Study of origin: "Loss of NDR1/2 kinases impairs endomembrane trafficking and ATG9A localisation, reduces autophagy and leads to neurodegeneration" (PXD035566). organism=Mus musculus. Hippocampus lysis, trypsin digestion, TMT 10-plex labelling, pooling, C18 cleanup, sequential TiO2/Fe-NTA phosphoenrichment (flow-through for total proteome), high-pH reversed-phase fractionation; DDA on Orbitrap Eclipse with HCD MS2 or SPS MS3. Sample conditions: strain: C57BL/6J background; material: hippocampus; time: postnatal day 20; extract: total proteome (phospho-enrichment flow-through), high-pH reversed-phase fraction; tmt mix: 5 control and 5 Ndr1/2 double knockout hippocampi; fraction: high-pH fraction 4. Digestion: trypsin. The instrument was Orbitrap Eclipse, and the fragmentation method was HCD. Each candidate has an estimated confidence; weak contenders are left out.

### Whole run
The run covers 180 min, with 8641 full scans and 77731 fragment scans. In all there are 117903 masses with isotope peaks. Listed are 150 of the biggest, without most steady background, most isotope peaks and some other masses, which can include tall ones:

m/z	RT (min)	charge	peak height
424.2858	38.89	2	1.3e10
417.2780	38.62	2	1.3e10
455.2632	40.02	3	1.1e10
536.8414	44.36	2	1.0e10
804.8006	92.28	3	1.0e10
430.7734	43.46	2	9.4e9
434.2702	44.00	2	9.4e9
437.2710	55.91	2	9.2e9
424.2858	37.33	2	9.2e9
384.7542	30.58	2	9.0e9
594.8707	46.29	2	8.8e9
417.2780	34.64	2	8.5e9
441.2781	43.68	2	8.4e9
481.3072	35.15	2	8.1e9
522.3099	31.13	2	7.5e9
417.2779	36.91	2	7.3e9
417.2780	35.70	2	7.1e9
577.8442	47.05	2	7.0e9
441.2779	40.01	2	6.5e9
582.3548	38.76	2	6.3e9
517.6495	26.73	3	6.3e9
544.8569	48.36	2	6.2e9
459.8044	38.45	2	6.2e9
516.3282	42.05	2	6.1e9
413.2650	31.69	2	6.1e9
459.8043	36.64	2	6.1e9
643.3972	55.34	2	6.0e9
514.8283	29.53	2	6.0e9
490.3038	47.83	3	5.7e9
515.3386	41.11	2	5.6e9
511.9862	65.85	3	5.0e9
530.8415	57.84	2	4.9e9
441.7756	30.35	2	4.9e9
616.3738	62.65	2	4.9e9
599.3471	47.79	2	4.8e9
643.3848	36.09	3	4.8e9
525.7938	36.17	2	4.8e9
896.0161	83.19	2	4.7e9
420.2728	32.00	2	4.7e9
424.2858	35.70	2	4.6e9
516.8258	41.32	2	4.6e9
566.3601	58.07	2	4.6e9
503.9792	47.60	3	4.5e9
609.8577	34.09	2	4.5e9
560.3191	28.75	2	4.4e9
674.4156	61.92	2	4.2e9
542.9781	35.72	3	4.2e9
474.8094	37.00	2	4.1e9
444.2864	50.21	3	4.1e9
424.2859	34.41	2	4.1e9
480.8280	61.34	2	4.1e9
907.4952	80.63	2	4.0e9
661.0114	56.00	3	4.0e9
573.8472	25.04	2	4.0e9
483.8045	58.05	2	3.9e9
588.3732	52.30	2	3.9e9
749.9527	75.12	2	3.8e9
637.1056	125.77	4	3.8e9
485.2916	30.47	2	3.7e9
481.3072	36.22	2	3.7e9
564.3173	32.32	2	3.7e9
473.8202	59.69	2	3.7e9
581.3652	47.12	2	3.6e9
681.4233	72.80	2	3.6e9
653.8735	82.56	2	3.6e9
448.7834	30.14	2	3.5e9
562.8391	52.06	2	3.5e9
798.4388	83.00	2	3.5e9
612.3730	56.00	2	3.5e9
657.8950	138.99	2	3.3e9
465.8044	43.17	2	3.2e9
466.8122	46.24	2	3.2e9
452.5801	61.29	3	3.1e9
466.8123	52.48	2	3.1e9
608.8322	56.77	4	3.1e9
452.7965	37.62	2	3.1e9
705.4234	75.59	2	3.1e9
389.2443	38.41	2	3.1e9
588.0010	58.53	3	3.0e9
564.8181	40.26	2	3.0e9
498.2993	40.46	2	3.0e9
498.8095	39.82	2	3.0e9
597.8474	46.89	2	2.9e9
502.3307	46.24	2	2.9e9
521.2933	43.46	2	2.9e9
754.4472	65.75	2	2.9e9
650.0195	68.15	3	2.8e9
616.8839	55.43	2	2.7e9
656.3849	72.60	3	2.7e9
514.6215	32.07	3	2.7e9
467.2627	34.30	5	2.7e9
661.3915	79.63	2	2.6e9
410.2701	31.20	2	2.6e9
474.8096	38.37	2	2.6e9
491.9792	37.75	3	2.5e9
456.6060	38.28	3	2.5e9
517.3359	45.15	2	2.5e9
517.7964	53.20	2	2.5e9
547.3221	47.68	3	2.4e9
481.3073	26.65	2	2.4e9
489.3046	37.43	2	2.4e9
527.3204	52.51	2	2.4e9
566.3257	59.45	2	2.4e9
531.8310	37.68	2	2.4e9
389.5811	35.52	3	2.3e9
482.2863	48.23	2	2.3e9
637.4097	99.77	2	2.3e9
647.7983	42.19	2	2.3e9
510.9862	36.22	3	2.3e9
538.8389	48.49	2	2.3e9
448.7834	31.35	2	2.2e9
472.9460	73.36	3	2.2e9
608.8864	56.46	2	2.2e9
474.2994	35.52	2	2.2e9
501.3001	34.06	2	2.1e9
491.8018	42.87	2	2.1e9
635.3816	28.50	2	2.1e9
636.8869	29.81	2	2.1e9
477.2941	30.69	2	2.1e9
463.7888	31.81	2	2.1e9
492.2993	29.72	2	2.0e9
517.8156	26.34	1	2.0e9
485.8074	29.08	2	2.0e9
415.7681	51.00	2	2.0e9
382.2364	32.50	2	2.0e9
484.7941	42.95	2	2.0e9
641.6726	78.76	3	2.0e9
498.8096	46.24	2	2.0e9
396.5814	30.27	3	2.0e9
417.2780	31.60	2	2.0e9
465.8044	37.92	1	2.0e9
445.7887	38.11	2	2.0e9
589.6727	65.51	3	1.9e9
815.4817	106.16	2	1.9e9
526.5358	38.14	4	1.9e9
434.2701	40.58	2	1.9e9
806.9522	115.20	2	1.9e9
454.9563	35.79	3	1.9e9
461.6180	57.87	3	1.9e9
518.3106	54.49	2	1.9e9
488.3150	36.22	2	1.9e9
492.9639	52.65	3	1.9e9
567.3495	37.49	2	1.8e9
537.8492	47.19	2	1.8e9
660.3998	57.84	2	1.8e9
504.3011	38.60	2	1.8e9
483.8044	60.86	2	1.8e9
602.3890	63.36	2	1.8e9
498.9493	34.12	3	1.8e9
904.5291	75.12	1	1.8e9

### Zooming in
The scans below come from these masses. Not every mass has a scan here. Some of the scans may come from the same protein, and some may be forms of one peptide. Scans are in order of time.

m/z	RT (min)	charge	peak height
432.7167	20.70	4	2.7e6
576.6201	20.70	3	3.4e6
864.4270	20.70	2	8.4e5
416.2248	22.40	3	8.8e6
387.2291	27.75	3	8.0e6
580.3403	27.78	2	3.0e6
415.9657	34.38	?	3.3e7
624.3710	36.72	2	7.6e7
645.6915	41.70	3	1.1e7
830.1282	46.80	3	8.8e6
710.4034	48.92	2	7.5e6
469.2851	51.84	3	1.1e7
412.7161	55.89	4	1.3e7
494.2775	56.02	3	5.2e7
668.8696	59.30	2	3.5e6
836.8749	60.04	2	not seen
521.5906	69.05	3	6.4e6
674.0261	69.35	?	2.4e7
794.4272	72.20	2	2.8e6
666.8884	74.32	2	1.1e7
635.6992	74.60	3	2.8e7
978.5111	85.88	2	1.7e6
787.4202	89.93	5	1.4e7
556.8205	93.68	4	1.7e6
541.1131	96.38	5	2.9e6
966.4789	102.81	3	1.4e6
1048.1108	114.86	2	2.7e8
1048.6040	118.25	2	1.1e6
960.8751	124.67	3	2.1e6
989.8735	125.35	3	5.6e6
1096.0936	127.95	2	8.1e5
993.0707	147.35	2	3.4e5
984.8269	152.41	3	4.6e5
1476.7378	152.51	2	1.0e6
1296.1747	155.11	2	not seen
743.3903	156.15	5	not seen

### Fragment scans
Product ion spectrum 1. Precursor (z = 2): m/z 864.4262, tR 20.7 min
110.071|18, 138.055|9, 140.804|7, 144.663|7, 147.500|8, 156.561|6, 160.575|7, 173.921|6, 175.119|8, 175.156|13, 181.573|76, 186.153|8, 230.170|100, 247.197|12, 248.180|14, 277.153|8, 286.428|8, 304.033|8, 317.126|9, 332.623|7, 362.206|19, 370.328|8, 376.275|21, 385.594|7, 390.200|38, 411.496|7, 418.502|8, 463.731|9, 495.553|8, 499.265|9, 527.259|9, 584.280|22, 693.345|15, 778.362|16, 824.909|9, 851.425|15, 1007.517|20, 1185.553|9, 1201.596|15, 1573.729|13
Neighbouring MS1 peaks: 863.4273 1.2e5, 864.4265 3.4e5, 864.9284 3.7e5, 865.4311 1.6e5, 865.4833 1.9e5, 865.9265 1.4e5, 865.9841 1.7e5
Fragment assignments: 110.071 [imm. H], 230.170 [whole tag], 317.126 [int. GVC(cam)], 362.206 [a1], 376.275 [y1], 390.200 [b1], 499.265 [a2], 527.259 [b2], 584.280 [b3], 778.362 [b5], 851.425 [y5], 1007.517 [y7], 1201.596 [y9]
Likeliest peptide: (tmt)-C(cam)HGHGVC(cam)NSNK(tmt)
Posterior probability: 99%

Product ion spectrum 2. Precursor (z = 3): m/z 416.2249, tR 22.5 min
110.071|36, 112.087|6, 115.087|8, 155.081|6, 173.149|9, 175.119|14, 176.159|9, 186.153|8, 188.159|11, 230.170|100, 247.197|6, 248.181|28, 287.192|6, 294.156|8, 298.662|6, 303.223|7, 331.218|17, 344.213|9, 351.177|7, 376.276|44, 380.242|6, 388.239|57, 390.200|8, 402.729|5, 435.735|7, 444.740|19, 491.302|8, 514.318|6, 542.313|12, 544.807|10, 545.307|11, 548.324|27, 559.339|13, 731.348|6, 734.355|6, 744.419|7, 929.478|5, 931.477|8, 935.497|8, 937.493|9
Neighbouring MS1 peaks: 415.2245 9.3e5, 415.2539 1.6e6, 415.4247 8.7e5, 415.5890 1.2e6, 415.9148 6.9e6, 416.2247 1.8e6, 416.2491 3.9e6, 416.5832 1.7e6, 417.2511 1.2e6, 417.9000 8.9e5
Fragment assignments: none
Likeliest peptide: unknown

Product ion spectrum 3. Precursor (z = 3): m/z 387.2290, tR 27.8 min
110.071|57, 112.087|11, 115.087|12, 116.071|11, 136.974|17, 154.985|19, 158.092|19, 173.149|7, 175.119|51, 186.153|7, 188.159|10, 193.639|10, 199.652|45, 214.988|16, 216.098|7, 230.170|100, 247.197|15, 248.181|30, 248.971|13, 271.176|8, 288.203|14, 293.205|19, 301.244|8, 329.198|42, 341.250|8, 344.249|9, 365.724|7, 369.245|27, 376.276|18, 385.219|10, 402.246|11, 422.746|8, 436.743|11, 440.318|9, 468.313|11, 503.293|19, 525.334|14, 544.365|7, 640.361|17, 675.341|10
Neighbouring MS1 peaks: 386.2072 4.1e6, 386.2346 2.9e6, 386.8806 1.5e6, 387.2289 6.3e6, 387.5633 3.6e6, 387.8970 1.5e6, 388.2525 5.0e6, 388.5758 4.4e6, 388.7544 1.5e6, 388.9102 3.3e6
Fragment assignments: 112.087 [imm. R-NH3], 158.092 [y1-NH3], 175.119 [y1], 193.639 [b1²⁺], 230.170 [whole tag], 271.176 [y2-NH3], 288.203 [y2], 329.198 [b4²⁺], 385.219 [y3-NH3], 402.246 [y3], 436.743 [b6²⁺], 468.313 [b2-NH3], 503.293 [y4], 525.334 [b3-NH3], 640.361 [b4-NH3], 675.341 [y6]
Likeliest peptide: (tmt)-RVGDTNLR
Posterior probability: 99%

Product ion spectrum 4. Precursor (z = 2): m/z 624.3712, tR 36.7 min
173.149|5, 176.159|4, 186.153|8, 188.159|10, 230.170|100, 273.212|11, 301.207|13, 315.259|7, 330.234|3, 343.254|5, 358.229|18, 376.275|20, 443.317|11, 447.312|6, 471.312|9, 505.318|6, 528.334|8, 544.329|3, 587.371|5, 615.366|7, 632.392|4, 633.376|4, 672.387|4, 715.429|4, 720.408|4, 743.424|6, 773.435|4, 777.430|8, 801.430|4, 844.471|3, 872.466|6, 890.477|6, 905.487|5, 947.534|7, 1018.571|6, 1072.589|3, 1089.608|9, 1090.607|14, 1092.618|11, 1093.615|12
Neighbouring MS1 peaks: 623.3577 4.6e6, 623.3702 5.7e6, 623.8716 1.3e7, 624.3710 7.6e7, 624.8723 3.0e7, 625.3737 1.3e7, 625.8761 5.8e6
Fragment assignments: 230.170 [whole tag], 273.212 [a1], 301.207 [b1], 330.234 [a2], 358.229 [b2], 376.275 [y1], 443.317 [a3], 471.312 [b3], 505.318 [y2], 528.334 [b4], 587.371 [a5], 615.366 [b5], 633.376 [y3], 715.429 [a6], 720.408 [y4], 743.424 [b6], 777.430 [y5], 844.471 [a7], 872.466 [b7], 947.534 [y7]
Likeliest peptide: (tmt)-AGLGSQEK(tmt)
Posterior probability: 90%

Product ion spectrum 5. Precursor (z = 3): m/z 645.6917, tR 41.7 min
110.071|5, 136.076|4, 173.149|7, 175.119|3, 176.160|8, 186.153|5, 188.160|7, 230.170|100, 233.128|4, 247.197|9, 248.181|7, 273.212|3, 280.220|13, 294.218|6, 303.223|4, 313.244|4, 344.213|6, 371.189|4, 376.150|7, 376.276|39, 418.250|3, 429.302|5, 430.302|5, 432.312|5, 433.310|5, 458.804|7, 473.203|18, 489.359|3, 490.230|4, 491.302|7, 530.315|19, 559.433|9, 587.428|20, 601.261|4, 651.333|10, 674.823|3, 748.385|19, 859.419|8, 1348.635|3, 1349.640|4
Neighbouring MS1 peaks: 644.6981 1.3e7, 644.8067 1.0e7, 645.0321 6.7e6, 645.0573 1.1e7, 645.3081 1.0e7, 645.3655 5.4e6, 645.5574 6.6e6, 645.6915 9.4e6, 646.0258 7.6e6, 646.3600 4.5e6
Fragment assignments: 136.076 [imm. Y], 230.170 [whole tag], 294.218 [b1²⁺], 376.150 [int. PYD], 376.276 [y1], 473.203 [int. PPYD], 491.302 [y2], 530.315 [b5²⁺], 559.433 [a1], 587.428 [b1], 601.261 [int. PPYDQ], 651.333 [y3], 674.823 [y9²⁺], 748.385 [y4], 859.419 [y5-NH3], 1348.635 [y9], 1349.640 [y9 13C]
Likeliest peptide: (tmt)-K(tmt)PPYDQPC(cam)DK(tmt)
Posterior probability: 99%

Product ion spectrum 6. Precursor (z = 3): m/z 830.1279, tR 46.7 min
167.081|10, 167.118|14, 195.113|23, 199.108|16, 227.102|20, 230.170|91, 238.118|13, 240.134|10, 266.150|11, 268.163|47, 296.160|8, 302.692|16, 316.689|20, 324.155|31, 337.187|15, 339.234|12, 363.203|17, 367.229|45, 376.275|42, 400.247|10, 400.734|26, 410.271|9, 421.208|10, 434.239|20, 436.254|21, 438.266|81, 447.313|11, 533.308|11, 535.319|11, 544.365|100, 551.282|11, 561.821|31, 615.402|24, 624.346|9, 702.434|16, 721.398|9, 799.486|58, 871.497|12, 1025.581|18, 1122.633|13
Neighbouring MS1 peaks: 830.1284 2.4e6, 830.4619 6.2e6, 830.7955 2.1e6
Fragment assignments: 167.118 [int. PP-CO], 195.113 [int. PP], 199.108 [int. PE-CO], 227.102 [int. PE], 230.170 [whole tag], 240.134 [int. PAA], 266.150 [int. APP], 268.163 [b3²⁺], 316.689 [b4²⁺], 324.155 [int. PPE], 337.187 [int. PPAA], 339.234 [a1], 363.203 [int. APPP], 367.229 [b1], 376.275 [y1], 400.247 [y6²⁺], 400.734 [b6²⁺], 410.271 [a2], 421.208 [int. PPPE], 434.239 [int. PPPAA], 436.254 [b7²⁺], 438.266 [b2], 447.313 [y2], 533.308 [int. PPPAAV], 535.319 [b3], 544.365 [y3], 561.821 [y9²⁺], 615.402 [y4], 702.434 [y5], 799.486 [y6], 871.497 [b7], 1025.581 [y8], 1122.633 [y9]
Likeliest peptide: (tmt)-HAPPPAAVNGQPPPEPSAPAK(tmt)
Posterior probability: 99%

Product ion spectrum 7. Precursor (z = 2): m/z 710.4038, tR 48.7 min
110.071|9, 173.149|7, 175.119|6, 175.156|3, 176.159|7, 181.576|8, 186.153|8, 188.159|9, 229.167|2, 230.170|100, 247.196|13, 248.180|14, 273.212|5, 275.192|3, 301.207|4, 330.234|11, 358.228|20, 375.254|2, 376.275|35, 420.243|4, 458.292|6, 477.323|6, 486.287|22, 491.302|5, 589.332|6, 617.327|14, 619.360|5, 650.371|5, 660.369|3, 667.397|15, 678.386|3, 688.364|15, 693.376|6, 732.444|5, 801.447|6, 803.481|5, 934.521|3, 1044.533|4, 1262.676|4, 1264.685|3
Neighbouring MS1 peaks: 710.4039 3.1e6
Fragment assignments: 230.170 [whole tag], 330.234 [a1], 358.228 [b1], 376.275 [y1], 458.292 [a2], 486.287 [b2], 491.302 [y2], 589.332 [a3], 617.327 [b3], 619.360 [y3], 660.369 [a4], 688.364 [b4], 732.444 [y4], 801.447 [b5], 803.481 [y5], 934.521 [y6], 1044.533 [b7]
Likeliest peptide: (tmt)-QQMALQDK(tmt)
Posterior probability: 99%

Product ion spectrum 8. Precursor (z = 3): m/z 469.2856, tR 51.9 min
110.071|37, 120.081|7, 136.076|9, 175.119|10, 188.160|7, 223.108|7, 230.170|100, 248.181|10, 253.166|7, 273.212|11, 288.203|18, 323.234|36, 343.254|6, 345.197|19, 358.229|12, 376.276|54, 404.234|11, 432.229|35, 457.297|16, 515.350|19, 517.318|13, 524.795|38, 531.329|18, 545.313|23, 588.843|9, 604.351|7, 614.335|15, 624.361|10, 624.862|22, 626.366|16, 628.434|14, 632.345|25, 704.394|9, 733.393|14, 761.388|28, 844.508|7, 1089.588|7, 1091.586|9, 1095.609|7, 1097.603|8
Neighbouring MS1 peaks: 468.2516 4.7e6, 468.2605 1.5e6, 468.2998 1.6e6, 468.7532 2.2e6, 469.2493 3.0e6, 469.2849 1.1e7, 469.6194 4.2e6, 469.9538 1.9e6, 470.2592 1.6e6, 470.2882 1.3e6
Fragment assignments: 230.170 [whole tag], 323.234 [y3²⁺], 345.197 [b1], 376.276 [y1], 404.234 [a2], 432.229 [b2], 515.350 [y2-NH3], 517.318 [a3], 531.329 [y7²⁺], 545.313 [b3], 604.351 [a4], 614.335 [b4-H2O], 628.434 [y3-NH3], 632.345 [b4], 733.393 [a5], 761.388 [b5], 844.508 [y5-NH3]
Likeliest peptide: (tmt)-DSLSELRK(tmt)
Posterior probability: 99%

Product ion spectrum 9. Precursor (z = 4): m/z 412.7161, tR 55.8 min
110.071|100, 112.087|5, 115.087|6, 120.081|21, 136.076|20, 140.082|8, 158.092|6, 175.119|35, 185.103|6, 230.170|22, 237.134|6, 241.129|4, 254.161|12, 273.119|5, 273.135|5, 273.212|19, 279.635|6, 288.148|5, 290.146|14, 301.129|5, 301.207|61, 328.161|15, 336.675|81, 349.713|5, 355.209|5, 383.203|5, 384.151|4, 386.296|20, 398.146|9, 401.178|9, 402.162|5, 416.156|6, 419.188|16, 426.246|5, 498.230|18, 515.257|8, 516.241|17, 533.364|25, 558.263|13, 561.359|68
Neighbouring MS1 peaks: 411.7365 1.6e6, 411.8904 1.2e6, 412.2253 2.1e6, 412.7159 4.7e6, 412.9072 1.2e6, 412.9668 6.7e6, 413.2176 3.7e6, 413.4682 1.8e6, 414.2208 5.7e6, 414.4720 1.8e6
Fragment assignments: 110.071 [imm. H], 112.087 [imm. R-NH3], 120.081 [imm. F], 136.076 [imm. Y], 158.092 [y1-NH3], 175.119 [y1], 230.170 [whole tag], 254.161 [int. PR], 273.119 [y2-NH3], 273.135 [int. HY-CO], 273.212 [a1], 279.635 [y4-NH3²⁺], 288.148 [y4²⁺], 290.146 [y2], 301.129 [int. HY], 301.207 [b1], 328.161 [y5-NH3²⁺], 336.675 [y5²⁺], 349.713 [b4²⁺], 383.203 [int. PRE], 386.296 [a2], 401.178 [y3-H2O], 402.162 [y3-NH3], 416.156 [int. HYD], 419.188 [y3], 498.230 [int. DPRE], 533.364 [a3], 558.263 [y4-NH3], 561.359 [b3]
Likeliest peptide: (tmt)-ALFHYDPREDR
Posterior probability: 99%

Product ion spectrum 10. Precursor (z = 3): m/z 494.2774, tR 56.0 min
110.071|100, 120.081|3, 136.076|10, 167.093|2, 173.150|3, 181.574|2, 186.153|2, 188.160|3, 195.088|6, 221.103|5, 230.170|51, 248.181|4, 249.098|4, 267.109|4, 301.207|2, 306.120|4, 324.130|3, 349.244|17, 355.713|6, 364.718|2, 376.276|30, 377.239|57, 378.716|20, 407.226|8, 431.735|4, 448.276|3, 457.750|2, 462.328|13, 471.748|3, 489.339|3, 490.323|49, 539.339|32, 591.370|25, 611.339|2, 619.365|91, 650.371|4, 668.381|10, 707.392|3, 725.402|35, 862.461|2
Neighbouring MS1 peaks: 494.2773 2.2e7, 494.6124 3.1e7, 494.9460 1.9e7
Fragment assignments: 110.071 [imm. H], 120.081 [imm. F], 136.076 [imm. Y], 167.093 [int. HG-CO], 195.088 [int. HG], 230.170 [whole tag], 249.098 [int. EH-H2O], 267.109 [int. EH], 306.120 [int. EHG-H2O], 324.130 [int. EHG], 349.244 [a1], 376.276 [y1], 377.239 [b1], 378.716 [b4²⁺], 407.226 [b5²⁺], 431.735 [y5²⁺], 462.328 [a2], 471.748 [b6²⁺], 490.323 [b2], 539.339 [y2], 591.370 [a3], 619.365 [b3], 650.371 [y3-H2O], 668.381 [y3], 707.392 [y4-H2O], 725.402 [y4], 862.461 [y5]
Likeliest peptide: (tmt)-FLEHGEYK(tmt)
Posterior probability: 99%

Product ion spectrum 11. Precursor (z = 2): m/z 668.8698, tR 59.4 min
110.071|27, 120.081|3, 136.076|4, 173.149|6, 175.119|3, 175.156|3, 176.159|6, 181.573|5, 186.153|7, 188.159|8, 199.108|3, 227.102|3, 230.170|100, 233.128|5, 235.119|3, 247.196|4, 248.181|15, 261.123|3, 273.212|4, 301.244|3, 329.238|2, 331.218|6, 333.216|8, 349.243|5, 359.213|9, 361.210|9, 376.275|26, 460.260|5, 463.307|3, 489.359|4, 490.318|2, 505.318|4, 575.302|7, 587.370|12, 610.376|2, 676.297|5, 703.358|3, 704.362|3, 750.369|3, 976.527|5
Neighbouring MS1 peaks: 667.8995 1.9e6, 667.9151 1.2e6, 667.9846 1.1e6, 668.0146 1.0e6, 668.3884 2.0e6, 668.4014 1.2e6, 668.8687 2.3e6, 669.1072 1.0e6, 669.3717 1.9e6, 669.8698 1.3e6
Fragment assignments: 136.076 [imm. Y], 230.170 [whole tag], 333.216 [a1], 361.210 [b1], 376.275 [y1], 490.318 [y2], 587.370 [y3], 750.369 [b4], 976.527 [y6]
Likeliest peptide: (tmt)-MPYEPNK(tmt)
Posterior probability: 98%

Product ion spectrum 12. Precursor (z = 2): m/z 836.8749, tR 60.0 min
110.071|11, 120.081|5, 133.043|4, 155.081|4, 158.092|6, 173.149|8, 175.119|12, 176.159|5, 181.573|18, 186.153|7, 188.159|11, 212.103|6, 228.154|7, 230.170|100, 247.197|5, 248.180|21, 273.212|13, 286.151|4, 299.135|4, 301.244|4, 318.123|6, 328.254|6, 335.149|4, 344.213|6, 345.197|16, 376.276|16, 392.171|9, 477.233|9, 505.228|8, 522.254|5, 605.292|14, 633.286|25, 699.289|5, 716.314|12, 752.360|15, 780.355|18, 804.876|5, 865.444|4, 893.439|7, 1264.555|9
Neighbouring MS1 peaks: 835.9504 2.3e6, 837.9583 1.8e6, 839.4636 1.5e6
Fragment assignments: 120.081 [imm. F], 133.043 [imm. C(cam)], 158.092 [y1-NH3], 175.119 [y1], 212.103 [int. PGG], 230.170 [whole tag], 299.135 [int. PGGS], 318.123 [y2-NH3], 335.149 [y2], 345.197 [b1], 477.233 [a2], 505.228 [b2], 605.292 [a3], 633.286 [b3], 716.314 [y7-CH4SO], 752.360 [a4], 780.355 [b4], 804.876 [p-CH4SO²⁺], 865.444 [a5], 893.439 [b5], 1264.555 [y11-CH4SO]
Likeliest peptide: (tmt)-DC(cam)QFLPGGSM(ox)C(cam)R
Posterior probability: 99%

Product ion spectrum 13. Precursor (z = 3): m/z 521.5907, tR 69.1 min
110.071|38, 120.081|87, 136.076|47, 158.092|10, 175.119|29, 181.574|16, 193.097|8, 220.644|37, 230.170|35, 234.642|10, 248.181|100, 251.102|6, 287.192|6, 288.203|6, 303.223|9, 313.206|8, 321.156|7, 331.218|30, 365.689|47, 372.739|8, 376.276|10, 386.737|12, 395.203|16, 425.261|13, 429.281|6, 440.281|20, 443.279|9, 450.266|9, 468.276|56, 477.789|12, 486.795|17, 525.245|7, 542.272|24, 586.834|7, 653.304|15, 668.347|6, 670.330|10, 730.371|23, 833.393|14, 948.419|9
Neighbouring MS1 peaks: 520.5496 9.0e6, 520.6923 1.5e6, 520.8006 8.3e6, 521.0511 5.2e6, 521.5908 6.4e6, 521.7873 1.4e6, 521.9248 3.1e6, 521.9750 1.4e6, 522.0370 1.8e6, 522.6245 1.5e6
Fragment assignments: 110.071 [imm. H], 120.081 [imm. F], 136.076 [imm. Y], 158.092 [y1-NH3], 175.119 [y1], 230.170 [whole tag], 234.642 [b2²⁺], 303.223 [a1], 321.156 [y2-NH3], 331.218 [b1], 365.689 [b4²⁺], 395.203 [y3], 440.281 [a2], 450.266 [b2-H2O], 468.276 [b2], 525.245 [y4-NH3], 542.272 [y4], 653.304 [y5-NH3], 670.330 [y5], 730.371 [b4], 833.393 [y6], 948.419 [y7]
Likeliest peptide: (tmt)-THFDYQFGYR
Posterior probability: 99%

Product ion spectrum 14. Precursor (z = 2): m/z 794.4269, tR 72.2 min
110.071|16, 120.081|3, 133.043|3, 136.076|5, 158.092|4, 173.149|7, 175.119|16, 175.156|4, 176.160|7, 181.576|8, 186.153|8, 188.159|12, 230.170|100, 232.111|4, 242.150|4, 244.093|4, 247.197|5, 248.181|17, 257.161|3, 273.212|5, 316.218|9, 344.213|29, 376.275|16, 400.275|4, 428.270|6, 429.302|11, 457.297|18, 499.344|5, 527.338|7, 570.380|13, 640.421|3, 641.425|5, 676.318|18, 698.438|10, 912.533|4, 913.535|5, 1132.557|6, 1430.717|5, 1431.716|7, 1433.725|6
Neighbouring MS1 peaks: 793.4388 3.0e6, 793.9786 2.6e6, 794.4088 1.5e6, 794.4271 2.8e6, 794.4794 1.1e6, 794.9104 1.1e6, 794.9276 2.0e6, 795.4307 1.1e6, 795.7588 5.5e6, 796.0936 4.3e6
Fragment assignments: 133.043 [imm. C(cam)], 158.092 [y1-NH3], 175.119 [y1], 230.170 [whole tag], 257.161 [y2-NH3], 316.218 [a1], 344.213 [b1], 429.302 [a2], 457.297 [b2], 570.380 [b3], 676.318 [y5], 698.438 [b4], 912.533 [b6]
Likeliest peptide: (tmt)-NLLQVDQNC(cam)VR
Posterior probability: 99%

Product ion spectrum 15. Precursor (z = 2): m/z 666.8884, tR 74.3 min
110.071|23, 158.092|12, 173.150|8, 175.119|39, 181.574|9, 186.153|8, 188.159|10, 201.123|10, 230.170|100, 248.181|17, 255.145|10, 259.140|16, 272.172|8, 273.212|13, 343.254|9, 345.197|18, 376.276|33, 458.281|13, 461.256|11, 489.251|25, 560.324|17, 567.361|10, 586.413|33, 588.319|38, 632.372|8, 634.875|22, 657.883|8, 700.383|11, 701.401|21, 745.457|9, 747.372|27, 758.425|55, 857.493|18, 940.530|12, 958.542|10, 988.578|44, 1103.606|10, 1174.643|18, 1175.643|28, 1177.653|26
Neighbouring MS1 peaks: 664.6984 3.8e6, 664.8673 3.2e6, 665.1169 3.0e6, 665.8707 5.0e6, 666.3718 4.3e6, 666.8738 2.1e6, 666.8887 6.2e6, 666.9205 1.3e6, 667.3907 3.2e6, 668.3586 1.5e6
Fragment assignments: 158.092 [y1-NH3], 175.119 [y1], 201.123 [int. VT], 230.170 [whole tag], 259.140 [y2-NH3], 345.197 [b1], 461.256 [a3], 489.251 [b3], 560.324 [a4], 588.319 [b4], 632.372 [y6], 657.883 [p-H2O²⁺], 701.401 [b5], 745.457 [y7], 758.425 [b6], 857.493 [b7], 940.530 [b8-H2O], 958.542 [b8], 988.578 [y10]
Likeliest peptide: (tmt)-DGSVLGVTVTR
Posterior probability: 99%

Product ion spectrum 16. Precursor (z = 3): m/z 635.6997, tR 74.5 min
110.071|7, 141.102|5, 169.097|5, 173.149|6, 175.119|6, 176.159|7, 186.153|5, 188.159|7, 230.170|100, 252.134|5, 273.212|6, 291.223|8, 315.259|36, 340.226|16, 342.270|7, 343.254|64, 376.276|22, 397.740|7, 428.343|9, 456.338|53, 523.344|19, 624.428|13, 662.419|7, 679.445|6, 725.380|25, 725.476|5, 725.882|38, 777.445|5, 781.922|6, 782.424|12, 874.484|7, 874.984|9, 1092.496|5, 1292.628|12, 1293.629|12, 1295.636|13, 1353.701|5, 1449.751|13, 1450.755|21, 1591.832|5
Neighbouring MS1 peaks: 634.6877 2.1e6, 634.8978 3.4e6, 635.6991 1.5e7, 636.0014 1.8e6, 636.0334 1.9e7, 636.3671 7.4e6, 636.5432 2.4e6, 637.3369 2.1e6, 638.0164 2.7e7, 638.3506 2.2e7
Fragment assignments: 141.102 [int. PA-CO], 169.097 [int. PA], 230.170 [whole tag], 315.259 [a1], 340.226 [y3²⁺], 343.254 [b1], 376.276 [y1], 397.740 [y4²⁺], 428.343 [a2], 456.338 [b2], 523.344 [y2], 624.428 [b4], 662.419 [y3-NH3], 679.445 [y3], 725.380 [y10²⁺], 725.476 [b5], 725.882 [y10²⁺ 13C], 777.445 [y4-NH3], 781.922 [y11²⁺], 1449.751 [y10], 1450.755 [y10 13C]
Likeliest peptide: (tmt)-IIPATQEEDRFK(tmt)
Posterior probability: 99%

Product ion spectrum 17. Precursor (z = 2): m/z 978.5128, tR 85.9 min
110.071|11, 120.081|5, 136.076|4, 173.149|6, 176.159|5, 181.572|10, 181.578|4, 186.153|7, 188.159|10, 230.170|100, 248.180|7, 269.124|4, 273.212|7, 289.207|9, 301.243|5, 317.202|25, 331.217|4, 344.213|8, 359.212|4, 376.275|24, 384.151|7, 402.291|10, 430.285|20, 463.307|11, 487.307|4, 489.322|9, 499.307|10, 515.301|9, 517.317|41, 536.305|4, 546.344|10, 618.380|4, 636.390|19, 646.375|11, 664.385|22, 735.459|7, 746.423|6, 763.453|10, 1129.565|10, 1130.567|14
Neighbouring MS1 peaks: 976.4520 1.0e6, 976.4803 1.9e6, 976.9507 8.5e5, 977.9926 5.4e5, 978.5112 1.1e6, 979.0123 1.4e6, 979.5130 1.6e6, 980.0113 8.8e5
Fragment assignments: 120.081 [imm. F], 230.170 [whole tag], 269.124 [int. PGN], 289.207 [a1], 317.202 [b1], 376.275 [y1], 384.151 [int. PGND], 402.291 [a2], 430.285 [b2], 463.307 [y2], 489.322 [a3], 499.307 [b3-H2O], 517.317 [b3], 546.344 [y3-CH4SO], 636.390 [a4], 646.375 [b4-H2O], 664.385 [b4], 735.459 [a5], 746.423 [y5-CH4SO], 763.453 [b5], 1129.565 [b9-NH3]
Likeliest peptide: (tmt)-SLSFVPGNDAEM(ox)SK(tmt)
Posterior probability: 99%

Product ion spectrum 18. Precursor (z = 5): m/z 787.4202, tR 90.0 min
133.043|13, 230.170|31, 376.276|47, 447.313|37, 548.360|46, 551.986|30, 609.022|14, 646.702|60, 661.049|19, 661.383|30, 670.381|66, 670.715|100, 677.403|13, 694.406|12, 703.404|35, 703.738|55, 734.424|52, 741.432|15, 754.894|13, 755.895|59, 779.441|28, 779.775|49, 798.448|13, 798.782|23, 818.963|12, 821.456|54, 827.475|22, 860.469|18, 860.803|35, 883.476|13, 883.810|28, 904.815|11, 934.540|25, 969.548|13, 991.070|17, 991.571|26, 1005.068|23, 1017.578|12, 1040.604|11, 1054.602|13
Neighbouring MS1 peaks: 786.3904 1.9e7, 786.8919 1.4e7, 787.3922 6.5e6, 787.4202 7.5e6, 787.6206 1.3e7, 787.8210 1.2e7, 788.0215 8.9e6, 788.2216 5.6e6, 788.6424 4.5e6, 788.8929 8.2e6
Fragment assignments: 133.043 [imm. C(cam)], 230.170 [whole tag], 376.276 [y1], 447.313 [y2], 548.360 [y3], 551.986 [b11³⁺], 646.702 [b14³⁺], 670.381 [b15³⁺], 670.715 [b15³⁺ 13C], 677.403 [y4], 703.404 [b16³⁺], 703.738 [b16³⁺ 13C], 734.424 [y5], 779.441 [b18³⁺], 779.775 [b18³⁺ 13C], 798.448 [b19³⁺], 798.782 [b19³⁺ 13C], 818.963 [b11-NH3²⁺], 821.456 [y6], 827.475 [b11²⁺], 860.469 [b21³⁺], 860.803 [b21³⁺ 13C], 934.540 [y7], 969.548 [b14²⁺], 1005.068 [b15²⁺], 1017.578 [y8-CH4SO], 1054.602 [b16²⁺]
Likeliest peptide: (tmt)-K(tmt)PRPTRAEGSDVANAVLDGADC(cam)IM(ox)LSGETAK(tmt)
Posterior probability: 90%

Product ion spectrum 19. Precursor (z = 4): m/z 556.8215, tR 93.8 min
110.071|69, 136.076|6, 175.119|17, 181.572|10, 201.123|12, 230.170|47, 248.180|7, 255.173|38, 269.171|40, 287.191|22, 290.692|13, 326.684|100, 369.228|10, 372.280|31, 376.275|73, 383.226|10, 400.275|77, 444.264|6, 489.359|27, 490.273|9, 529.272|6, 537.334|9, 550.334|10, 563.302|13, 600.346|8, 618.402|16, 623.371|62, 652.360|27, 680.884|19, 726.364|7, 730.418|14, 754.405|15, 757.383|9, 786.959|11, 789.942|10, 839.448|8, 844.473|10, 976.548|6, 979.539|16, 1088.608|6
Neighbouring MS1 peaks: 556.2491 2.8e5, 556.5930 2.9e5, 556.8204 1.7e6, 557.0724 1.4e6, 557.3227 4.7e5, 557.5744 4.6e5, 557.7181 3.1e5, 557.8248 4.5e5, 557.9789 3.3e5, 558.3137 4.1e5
Fragment assignments: 110.071 [imm. H], 230.170 [whole tag], 269.171 [b3²⁺], 287.191 [b1], 326.684 [b4²⁺], 372.280 [a2], 376.275 [y1], 383.226 [b5²⁺], 400.275 [b2], 489.359 [y2], 490.273 [b7²⁺], 537.334 [b3], 618.402 [y3], 623.371 [y9²⁺], 652.360 [b4], 680.884 [y10²⁺], 730.418 [y11²⁺], 754.405 [b12²⁺], 786.959 [y12²⁺], 844.473 [y13²⁺], 976.548 [y7], 979.539 [b7]
Likeliest peptide: (tmt)-GLHDLVDIRDSGVEIK(tmt)
Posterior probability: 99%

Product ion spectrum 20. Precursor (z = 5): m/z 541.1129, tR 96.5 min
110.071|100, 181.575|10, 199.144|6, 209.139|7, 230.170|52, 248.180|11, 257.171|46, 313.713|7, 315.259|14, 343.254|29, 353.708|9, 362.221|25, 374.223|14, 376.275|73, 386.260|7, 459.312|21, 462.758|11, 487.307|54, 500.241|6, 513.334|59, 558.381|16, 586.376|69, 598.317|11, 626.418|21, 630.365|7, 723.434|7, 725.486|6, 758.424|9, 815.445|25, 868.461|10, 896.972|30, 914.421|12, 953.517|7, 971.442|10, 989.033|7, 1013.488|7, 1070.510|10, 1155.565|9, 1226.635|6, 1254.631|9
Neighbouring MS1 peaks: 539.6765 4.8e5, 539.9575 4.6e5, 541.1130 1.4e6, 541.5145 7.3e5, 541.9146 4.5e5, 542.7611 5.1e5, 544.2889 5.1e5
Fragment assignments: 110.071 [imm. H], 230.170 [whole tag], 257.171 [y2²⁺], 313.713 [y3²⁺], 362.221 [b5²⁺], 374.223 [b2], 376.275 [y1], 459.312 [a3], 487.307 [b3], 513.334 [y2], 558.381 [a4], 586.376 [b4], 598.317 [b15³⁺], 626.418 [y3], 723.434 [b5], 725.486 [y4], 868.461 [b14²⁺], 896.972 [b15²⁺], 953.517 [b16²⁺], 989.033 [b17²⁺]
Likeliest peptide: (tmt)-SGLVHVGDELREVN(deam)GIAVLHK(tmt)
Posterior probability: 85%
Competing matches: other, 15%

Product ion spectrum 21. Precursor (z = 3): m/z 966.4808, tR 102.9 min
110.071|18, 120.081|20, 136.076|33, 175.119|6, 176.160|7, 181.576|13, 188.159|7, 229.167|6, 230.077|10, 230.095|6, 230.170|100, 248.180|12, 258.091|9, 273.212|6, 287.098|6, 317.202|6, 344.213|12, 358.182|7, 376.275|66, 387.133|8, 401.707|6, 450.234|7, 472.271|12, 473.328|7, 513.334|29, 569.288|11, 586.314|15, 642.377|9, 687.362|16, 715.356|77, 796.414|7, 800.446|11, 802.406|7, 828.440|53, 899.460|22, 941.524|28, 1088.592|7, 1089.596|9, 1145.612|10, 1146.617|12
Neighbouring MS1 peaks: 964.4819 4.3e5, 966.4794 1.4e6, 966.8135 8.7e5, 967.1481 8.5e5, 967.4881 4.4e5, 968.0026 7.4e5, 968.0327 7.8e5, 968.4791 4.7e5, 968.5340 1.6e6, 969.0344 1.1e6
Fragment assignments: 110.071 [imm. H], 120.081 [imm. F], 136.076 [imm. Y], 230.077 [int. ND], 230.095 [int. PC(cam)-CO], 230.170 [whole tag], 258.091 [int. PC(cam)], 287.098 [int. NDG], 344.213 [b1], 376.275 [y1], 387.133 [int. PC(cam)E], 401.707 [y4²⁺], 450.234 [y5²⁺], 472.271 [b2], 513.334 [y2], 569.288 [b3-NH3], 586.314 [b3], 642.377 [y3], 687.362 [a4], 715.356 [b4], 800.446 [a5], 802.406 [y4], 828.440 [b5], 899.460 [y5], 941.524 [b6], 1088.592 [b7], 1089.596 [b7 13C], 1145.612 [b8], 1146.617 [b8 13C]
Likeliest peptide: (tmt)-NQNEIIFGLNDGYYGAPC(cam)EHK(tmt)
Posterior probability: 99%

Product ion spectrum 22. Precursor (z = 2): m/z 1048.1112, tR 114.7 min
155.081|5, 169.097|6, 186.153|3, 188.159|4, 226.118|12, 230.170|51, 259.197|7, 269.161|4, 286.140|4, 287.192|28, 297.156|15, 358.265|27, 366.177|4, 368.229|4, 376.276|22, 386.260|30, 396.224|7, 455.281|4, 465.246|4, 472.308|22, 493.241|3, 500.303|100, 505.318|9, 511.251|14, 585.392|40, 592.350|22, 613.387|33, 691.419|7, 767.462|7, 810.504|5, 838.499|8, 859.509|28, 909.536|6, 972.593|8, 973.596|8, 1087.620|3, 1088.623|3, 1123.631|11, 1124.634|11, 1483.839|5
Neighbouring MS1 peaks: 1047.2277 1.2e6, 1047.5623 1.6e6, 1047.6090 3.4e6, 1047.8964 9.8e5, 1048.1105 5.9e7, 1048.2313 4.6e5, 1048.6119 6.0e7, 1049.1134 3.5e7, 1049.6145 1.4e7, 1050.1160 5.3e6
Fragment assignments: 155.081 [int. PG], 169.097 [int. PA], 226.118 [int. PGA], 230.170 [whole tag], 259.197 [a1], 286.140 [int. AVD], 287.192 [b1], 297.156 [int. PGAA], 358.265 [a2], 376.276 [y1], 386.260 [b2], 396.224 [int. PGAAV], 472.308 [a3], 500.303 [b3], 505.318 [y2], 511.251 [int. PGAAVD], 585.392 [a4], 592.350 [y3], 613.387 [b4], 691.419 [y4], 767.462 [b6], 810.504 [a7], 838.499 [b7], 859.509 [y6], 909.536 [b8], 972.593 [y7], 973.596 [y7 13C], 1087.620 [y8], 1088.623 [y8 13C], 1123.631 [b10], 1124.634 [b10 13C]
Likeliest peptide: (tmt)-GVNLPGAAVDLPAVSEK(tmt)
Posterior probability: 99%

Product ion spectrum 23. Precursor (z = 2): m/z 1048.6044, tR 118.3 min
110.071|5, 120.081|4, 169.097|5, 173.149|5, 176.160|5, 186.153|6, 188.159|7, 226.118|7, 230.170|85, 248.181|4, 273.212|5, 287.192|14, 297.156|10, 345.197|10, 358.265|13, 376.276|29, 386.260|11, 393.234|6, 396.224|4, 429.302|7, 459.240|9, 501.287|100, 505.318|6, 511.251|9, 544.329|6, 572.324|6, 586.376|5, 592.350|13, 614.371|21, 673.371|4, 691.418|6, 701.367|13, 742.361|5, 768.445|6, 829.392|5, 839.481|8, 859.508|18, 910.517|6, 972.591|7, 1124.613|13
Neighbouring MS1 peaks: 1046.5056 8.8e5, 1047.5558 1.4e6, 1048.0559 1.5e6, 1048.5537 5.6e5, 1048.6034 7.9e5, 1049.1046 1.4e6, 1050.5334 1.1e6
Compared with scan 22, the neutral mass is about 0.99 Da heavier. The peaks in common include scan 22's b1, b2, y1, y2, y3, y4, y6 and y7. Moved by the same mass: that scan's b3 to 501.287, b4 to 614.371, b6 to 768.445, b7 to 839.481, b8 to 910.517.
Fragment assignments: 169.097 [int. PA], 226.118 [int. PGA], 230.170 [whole tag], 287.192 [b1], 297.156 [int. PGAA], 358.265 [a2], 376.276 [y1], 386.260 [b2], 396.224 [int. PGAAV], 501.287 [b3], 505.318 [y2], 511.251 [int. PGAAVD], 586.376 [a4], 592.350 [y3], 614.371 [b4], 691.418 [y4], 768.445 [b6], 839.481 [b7], 859.508 [y6], 910.517 [b8], 972.591 [y7], 1124.613 [b10]
Likeliest peptide: (tmt)-GVN(deam)LPGAAVDLPAVSEK(tmt)
Posterior probability: 99%

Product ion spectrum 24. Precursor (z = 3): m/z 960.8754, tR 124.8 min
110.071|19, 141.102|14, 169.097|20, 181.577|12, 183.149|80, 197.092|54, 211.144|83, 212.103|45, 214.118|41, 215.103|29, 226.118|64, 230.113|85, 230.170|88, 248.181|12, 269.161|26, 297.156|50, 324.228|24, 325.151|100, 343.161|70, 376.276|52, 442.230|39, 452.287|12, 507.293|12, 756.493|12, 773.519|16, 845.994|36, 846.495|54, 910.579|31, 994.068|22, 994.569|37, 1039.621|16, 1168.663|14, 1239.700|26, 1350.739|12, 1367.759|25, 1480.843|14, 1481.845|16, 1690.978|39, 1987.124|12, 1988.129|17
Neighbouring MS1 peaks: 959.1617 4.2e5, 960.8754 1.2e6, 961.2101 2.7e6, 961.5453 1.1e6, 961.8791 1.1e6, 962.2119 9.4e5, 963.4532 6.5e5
Fragment assignments: 110.071 [imm. H], 141.102 [int. PA-CO], 169.097 [int. PA], 183.149 [int. PL-CO], 197.092 [b2-H2O], 211.144 [int. PL], 212.103 [int. TQ-H2O], 215.103 [b2], 226.118 [int. PAG], 230.113 [int. TQ], 230.170 [whole tag], 297.156 [int. PAGA], 324.228 [int. PLL], 325.151 [b3-H2O], 343.161 [b3], 376.276 [y1], 442.230 [b4], 452.287 [int. PLLQ], 507.293 [int. PAGAPL], 756.493 [y5-NH3], 773.519 [y5], 845.994 [y13²⁺], 846.495 [y13²⁺ 13C], 910.579 [y6], 994.068 [y17²⁺], 994.569 [y17²⁺ 13C], 1039.621 [y7], 1168.663 [y8], 1239.700 [y9], 1350.739 [y10-NH3], 1367.759 [y10], 1480.843 [y11], 1481.845 [y11 13C], 1690.978 [y13], 1987.124 [y17], 1988.129 [y17 13C]
Likeliest peptide: (ac)-ATQVEPLLPAGAPLLQAEEHGLARK(tmt)
Posterior probability: 99%

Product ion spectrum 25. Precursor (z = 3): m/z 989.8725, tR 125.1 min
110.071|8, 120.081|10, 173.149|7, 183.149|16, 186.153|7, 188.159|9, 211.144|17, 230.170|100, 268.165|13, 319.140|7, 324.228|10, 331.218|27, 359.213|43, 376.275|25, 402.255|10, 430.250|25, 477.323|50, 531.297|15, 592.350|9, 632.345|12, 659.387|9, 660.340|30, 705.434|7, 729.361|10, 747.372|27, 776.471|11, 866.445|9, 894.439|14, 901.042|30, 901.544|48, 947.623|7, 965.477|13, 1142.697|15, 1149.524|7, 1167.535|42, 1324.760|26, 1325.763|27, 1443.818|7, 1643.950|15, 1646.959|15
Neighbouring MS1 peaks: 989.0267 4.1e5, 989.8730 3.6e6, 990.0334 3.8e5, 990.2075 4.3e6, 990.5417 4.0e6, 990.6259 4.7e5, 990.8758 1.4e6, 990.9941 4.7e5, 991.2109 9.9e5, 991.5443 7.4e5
Fragment assignments: 120.081 [imm. F], 230.170 [whole tag], 268.165 [int. PVA], 331.218 [a1], 359.213 [b1], 376.275 [y1], 402.255 [a2], 430.250 [b2], 477.323 [y2], 531.297 [b3], 592.350 [y3], 632.345 [a4], 659.387 [int. P(ox)ILYR], 660.340 [b4], 705.434 [y4], 729.361 [b5-H2O], 747.372 [b5], 776.471 [y5], 866.445 [a6], 894.439 [b6], 901.042 [y14²⁺], 901.544 [y14²⁺ 13C], 965.477 [b7], 1142.697 [y9], 1149.524 [b9-H2O], 1167.535 [b9]
Likeliest peptide: (tmt)-EATESFASDP(ox)ILYRPVAVALDTK(tmt)
Posterior probability: 65%
Competing matches: other, 35%

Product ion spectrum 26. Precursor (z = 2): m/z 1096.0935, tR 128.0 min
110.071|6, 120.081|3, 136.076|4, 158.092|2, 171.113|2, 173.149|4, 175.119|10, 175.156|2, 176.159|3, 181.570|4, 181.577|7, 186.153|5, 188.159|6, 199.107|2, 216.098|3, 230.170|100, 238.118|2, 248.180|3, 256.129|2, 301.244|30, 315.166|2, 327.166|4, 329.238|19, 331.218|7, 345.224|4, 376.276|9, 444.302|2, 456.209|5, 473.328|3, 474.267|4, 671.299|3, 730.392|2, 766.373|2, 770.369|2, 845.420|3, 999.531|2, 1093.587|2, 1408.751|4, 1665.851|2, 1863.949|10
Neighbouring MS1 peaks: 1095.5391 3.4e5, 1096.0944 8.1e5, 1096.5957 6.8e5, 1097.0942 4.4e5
Fragment assignments: 136.076 [imm. Y], 158.092 [y1-NH3], 175.119 [y1], 230.170 [whole tag], 238.118 [int. PTG-H2O], 256.129 [int. PTG], 301.244 [a1], 315.166 [int. SQV], 327.166 [int. PTGA], 329.238 [b1], 345.224 [y3], 456.209 [int. PTGAE], 474.267 [y4], 766.373 [y6], 999.531 [b8], 1093.587 [y9]
Likeliest peptide: (tmt)-VPTGAESQVLLTYEEVAR
Posterior probability: 90%

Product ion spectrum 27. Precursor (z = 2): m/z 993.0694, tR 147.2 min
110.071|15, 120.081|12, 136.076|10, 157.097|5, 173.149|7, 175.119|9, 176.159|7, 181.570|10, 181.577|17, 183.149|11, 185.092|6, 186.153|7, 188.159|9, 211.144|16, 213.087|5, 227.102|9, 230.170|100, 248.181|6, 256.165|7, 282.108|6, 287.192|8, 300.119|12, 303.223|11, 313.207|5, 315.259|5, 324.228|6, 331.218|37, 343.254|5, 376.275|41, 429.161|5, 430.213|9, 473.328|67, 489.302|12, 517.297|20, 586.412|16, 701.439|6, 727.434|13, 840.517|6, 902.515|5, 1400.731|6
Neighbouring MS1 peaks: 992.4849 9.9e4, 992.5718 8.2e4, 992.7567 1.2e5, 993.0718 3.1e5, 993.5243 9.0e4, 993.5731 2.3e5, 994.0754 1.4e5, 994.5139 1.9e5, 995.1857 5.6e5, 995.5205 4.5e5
Fragment assignments: 183.149 [int. PL-CO], 211.144 [int. PL], 230.170 [whole tag], 303.223 [a1], 324.228 [int. PLI], 331.218 [b1], 376.275 [y1], 473.328 [y2], 489.302 [a2], 517.297 [b2], 586.412 [y3], 701.439 [y4], 727.434 [b4], 840.517 [b5]
Likeliest peptide: (tmt)-TWPLILDTDDLPK(tmt)
Posterior probability: 99%

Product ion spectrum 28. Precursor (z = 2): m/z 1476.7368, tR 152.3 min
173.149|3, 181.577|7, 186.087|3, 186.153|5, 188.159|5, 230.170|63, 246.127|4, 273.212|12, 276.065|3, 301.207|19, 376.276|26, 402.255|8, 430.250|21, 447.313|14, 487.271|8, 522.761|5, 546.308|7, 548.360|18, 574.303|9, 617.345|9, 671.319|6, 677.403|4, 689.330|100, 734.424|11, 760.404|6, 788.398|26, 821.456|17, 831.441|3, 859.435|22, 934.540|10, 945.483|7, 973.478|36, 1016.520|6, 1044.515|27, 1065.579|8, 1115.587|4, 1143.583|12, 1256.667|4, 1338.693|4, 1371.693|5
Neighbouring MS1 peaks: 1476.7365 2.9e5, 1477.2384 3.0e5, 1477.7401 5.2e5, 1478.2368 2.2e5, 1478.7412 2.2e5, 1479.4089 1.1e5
Compared with scan 18, this peptide measures about 980.61 Da lighter. Shared peaks include scan 18's y1, y2, y3, y4, y5, y6 and y7.
Fragment assignments: 186.087 [int. AN], 230.170 [whole tag], 273.212 [a1], 276.065 [int. DC(cam)], 301.207 [b1], 376.276 [y1], 402.255 [a2], 430.250 [b2], 447.313 [y2], 487.271 [b3], 546.308 [a4], 548.360 [y3], 574.303 [b4], 671.319 [b5-H2O], 677.403 [y4], 689.330 [b5], 734.424 [y5], 760.404 [a6], 788.398 [b6], 821.456 [y6], 831.441 [a7], 859.435 [b7], 934.540 [y7], 945.483 [a8], 973.478 [b8], 1016.520 [a9], 1044.515 [b9], 1065.579 [y8], 1115.587 [a10], 1143.583 [b10], 1256.667 [b11], 1338.693 [y10], 1371.693 [b12]
Likeliest peptide: (tmt)-AEGSDVANAVLDGADC(cam)IMLSGETAK(tmt)
Posterior probability: 99%

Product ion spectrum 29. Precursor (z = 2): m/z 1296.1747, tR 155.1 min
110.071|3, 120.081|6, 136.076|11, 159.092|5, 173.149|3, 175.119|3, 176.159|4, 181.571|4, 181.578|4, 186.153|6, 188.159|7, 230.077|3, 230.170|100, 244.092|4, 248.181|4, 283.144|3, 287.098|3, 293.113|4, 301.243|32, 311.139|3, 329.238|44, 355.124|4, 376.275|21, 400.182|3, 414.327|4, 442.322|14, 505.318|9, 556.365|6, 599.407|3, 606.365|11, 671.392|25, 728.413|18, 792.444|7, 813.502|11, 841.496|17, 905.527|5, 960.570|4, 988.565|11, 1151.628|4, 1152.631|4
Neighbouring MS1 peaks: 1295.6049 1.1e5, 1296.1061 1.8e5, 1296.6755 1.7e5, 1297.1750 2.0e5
Fragment assignments: 120.081 [imm. F], 136.076 [imm. Y], 159.092 [imm. W], 230.077 [int. ND], 230.170 [whole tag], 244.092 [int. QD], 283.144 [int. FY-CO], 287.098 [int. NDG], 293.113 [int. YE], 301.243 [a1], 311.139 [int. FY], 329.238 [b1], 376.275 [y1], 400.182 [int. INDG], 414.327 [a2], 442.322 [b2], 505.318 [y2], 556.365 [b3], 606.365 [y3], 671.392 [b4], 728.413 [b5], 792.444 [y4], 813.502 [a6], 841.496 [b6], 905.527 [y5], 960.570 [a7], 988.565 [b7], 1151.628 [b8], 1152.631 [b8 13C]
Likeliest peptide: (tmt)-VINDGLFYYEQDLWTEK(tmt)
Posterior probability: 99%

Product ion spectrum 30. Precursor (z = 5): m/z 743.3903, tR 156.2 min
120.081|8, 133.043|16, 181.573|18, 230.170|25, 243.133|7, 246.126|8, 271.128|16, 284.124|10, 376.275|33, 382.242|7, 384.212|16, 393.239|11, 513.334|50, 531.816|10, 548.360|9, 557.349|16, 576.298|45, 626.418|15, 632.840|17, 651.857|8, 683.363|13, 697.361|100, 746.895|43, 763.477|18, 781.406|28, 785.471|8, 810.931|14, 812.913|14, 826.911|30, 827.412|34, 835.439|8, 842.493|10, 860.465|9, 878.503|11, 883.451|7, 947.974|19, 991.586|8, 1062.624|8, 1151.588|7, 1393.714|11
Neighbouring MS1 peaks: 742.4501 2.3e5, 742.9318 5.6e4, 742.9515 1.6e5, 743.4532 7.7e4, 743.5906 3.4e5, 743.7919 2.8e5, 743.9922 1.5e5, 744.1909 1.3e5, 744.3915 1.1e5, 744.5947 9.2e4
Fragment assignments: 133.043 [imm. C(cam)], 230.170 [whole tag], 243.133 [int. LE], 376.275 [y1], 382.242 [y4²⁺], 513.334 [y2], 531.816 [y7²⁺], 576.298 [b8²⁺], 626.418 [y3], 632.840 [b9²⁺], 651.857 [y9-NH3²⁺], 697.361 [b10²⁺], 746.895 [b11²⁺], 763.477 [y4], 810.931 [y12²⁺], 826.911 [b12²⁺], 827.412 [b12²⁺ 13C], 860.465 [y13²⁺], 878.503 [y5], 883.451 [b13²⁺], 947.974 [b14²⁺], 991.586 [y6], 1062.624 [y7], 1151.588 [b8], 1393.714 [b10]
Likeliest peptide: (tmt)-SLRTEYGDLEVC(cam)IEVVDSVQEAIDHIHK(tmt)
Posterior probability: 99%

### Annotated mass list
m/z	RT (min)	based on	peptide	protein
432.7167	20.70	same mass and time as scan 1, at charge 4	(tmt)-C(cam)HGHGVC(cam)NSNK(tmt)	Adam9
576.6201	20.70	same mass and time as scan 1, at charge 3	(tmt)-C(cam)HGHGVC(cam)NSNK(tmt)	Adam9
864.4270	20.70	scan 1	(tmt)-C(cam)HGHGVC(cam)NSNK(tmt)	Adam9
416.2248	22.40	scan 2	no label	-
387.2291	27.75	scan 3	(tmt)-RVGDTNLR	Mpp3
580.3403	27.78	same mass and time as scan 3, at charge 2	(tmt)-RVGDTNLR	Mpp3
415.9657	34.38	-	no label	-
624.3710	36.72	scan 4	(tmt)-AGLGSQEK(tmt)	-
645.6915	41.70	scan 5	(tmt)-K(tmt)PPYDQPC(cam)DK(tmt)	Mpp3
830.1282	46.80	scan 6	(tmt)-HAPPPAAVNGQPPPEPSAPAK(tmt)	Larp1
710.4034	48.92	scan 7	(tmt)-QQMALQDK(tmt)	Uvrag
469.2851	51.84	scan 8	(tmt)-DSLSELRK(tmt)	Uvrag
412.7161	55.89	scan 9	(tmt)-ALFHYDPREDR	Mpp3
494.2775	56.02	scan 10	(tmt)-FLEHGEYK(tmt)	Mpp3
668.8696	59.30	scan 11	(tmt)-MPYEPNK(tmt)	Arid1b
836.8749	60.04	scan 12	(tmt)-DC(cam)QFLPGGSM(ox)C(cam)R	Adam9
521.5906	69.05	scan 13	(tmt)-THFDYQFGYR	Larp1
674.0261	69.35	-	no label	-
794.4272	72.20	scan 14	(tmt)-NLLQVDQNC(cam)VR	Uvrag
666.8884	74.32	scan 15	(tmt)-DGSVLGVTVTR	Dip2c
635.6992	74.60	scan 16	(tmt)-IIPATQEEDRFK(tmt)	Mpp3
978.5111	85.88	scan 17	(tmt)-SLSFVPGNDAEM(ox)SK(tmt)	Arid1b
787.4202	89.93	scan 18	(tmt)-K(tmt)PRPTRAEGSDVANAVLDGADC(cam)IM(ox)LSGETAK(tmt)	Pkm
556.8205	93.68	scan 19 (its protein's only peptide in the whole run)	(tmt)-GLHDLVDIRDSGVEIK(tmt)	Brd8 (rests on one peptide)
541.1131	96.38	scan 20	(tmt)-SGLVHVGDELREVN(deam)GIAVLHK(tmt)	Mpp3
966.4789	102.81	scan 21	(tmt)-NQNEIIFGLNDGYYGAPC(cam)EHK(tmt)	Uvrag
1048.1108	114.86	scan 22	(tmt)-GVNLPGAAVDLPAVSEK(tmt)	Pkm
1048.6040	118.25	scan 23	(tmt)-GVN(deam)LPGAAVDLPAVSEK(tmt)	Pkm
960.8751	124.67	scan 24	(ac)-ATQVEPLLPAGAPLLQAEEHGLARK(tmt)	Larp1
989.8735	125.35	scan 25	(tmt)-EATESFASDP(ox)ILYRPVAVALDTK(tmt) (uncertain)	Pkm, if the peptide is right
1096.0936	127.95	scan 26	(tmt)-VPTGAESQVLLTYEEVAR	Mpp3
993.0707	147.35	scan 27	(tmt)-TWPLILDTDDLPK(tmt)	Dip2c
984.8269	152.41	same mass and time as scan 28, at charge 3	(tmt)-AEGSDVANAVLDGADC(cam)IMLSGETAK(tmt)	Pkm
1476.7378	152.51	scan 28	(tmt)-AEGSDVANAVLDGADC(cam)IMLSGETAK(tmt)	Pkm
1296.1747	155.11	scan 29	(tmt)-VINDGLFYYEQDLWTEK(tmt)	Larp1
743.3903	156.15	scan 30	(tmt)-SLRTEYGDLEVC(cam)IEVVDSVQEAIDHIHK(tmt)	Aldh18a1

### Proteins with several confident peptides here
- Scans 1 and 12: 2 peptides of Disintegrin and metalloproteinase domain-containing protein 9 (Adam9, Q61072). These scans cover residues 463-474 and 650-660 of its 845 residues.
- Scans 3, 5, 9, 10, 16, 20 and 26: 7 peptides of MAGUK p55 subfamily member 3 (Mpp3, O88910). These scans cover residues 174-194, 214-225, 233-243, 275-282, 313-322, 359-376 and 451-458 of its 568 residues.
- Scans 6, 13, 24 and 29: 4 peptides of La-related protein 1 (Larp1, Q6ZQ58). These scans cover residues 2-26, 105-125, 332-341 and 655-671 of its 1072 residues.
- Scans 7, 8, 14 and 21: 4 peptides of UV radiation resistance-associated protein (Uvrag, Q8K245). These scans cover residues 149-169, 177-187, 267-274 and 290-297 of its 698 residues.
- Scans 11 and 17: 2 peptides of AT-rich interactive domain-containing protein 1B (Arid1b, E9Q4N7). These scans cover residues 1330-1336 and 2011-2024 of its 2306 residues.
- Scans 15 and 27: 2 peptides of Disco interacting protein 2 homolog C (Dip2c, E9PWR4). These scans cover residues 504-514 and 1108-1120 of its 1557 residues.
- Scans 18, 22, 23 and 28: 3 peptides of Pyruvate kinase PKM (Pkm, P52480). These scans cover residues 208-224 and 337-367 of its 531 residues. Scan 25 may belong here too.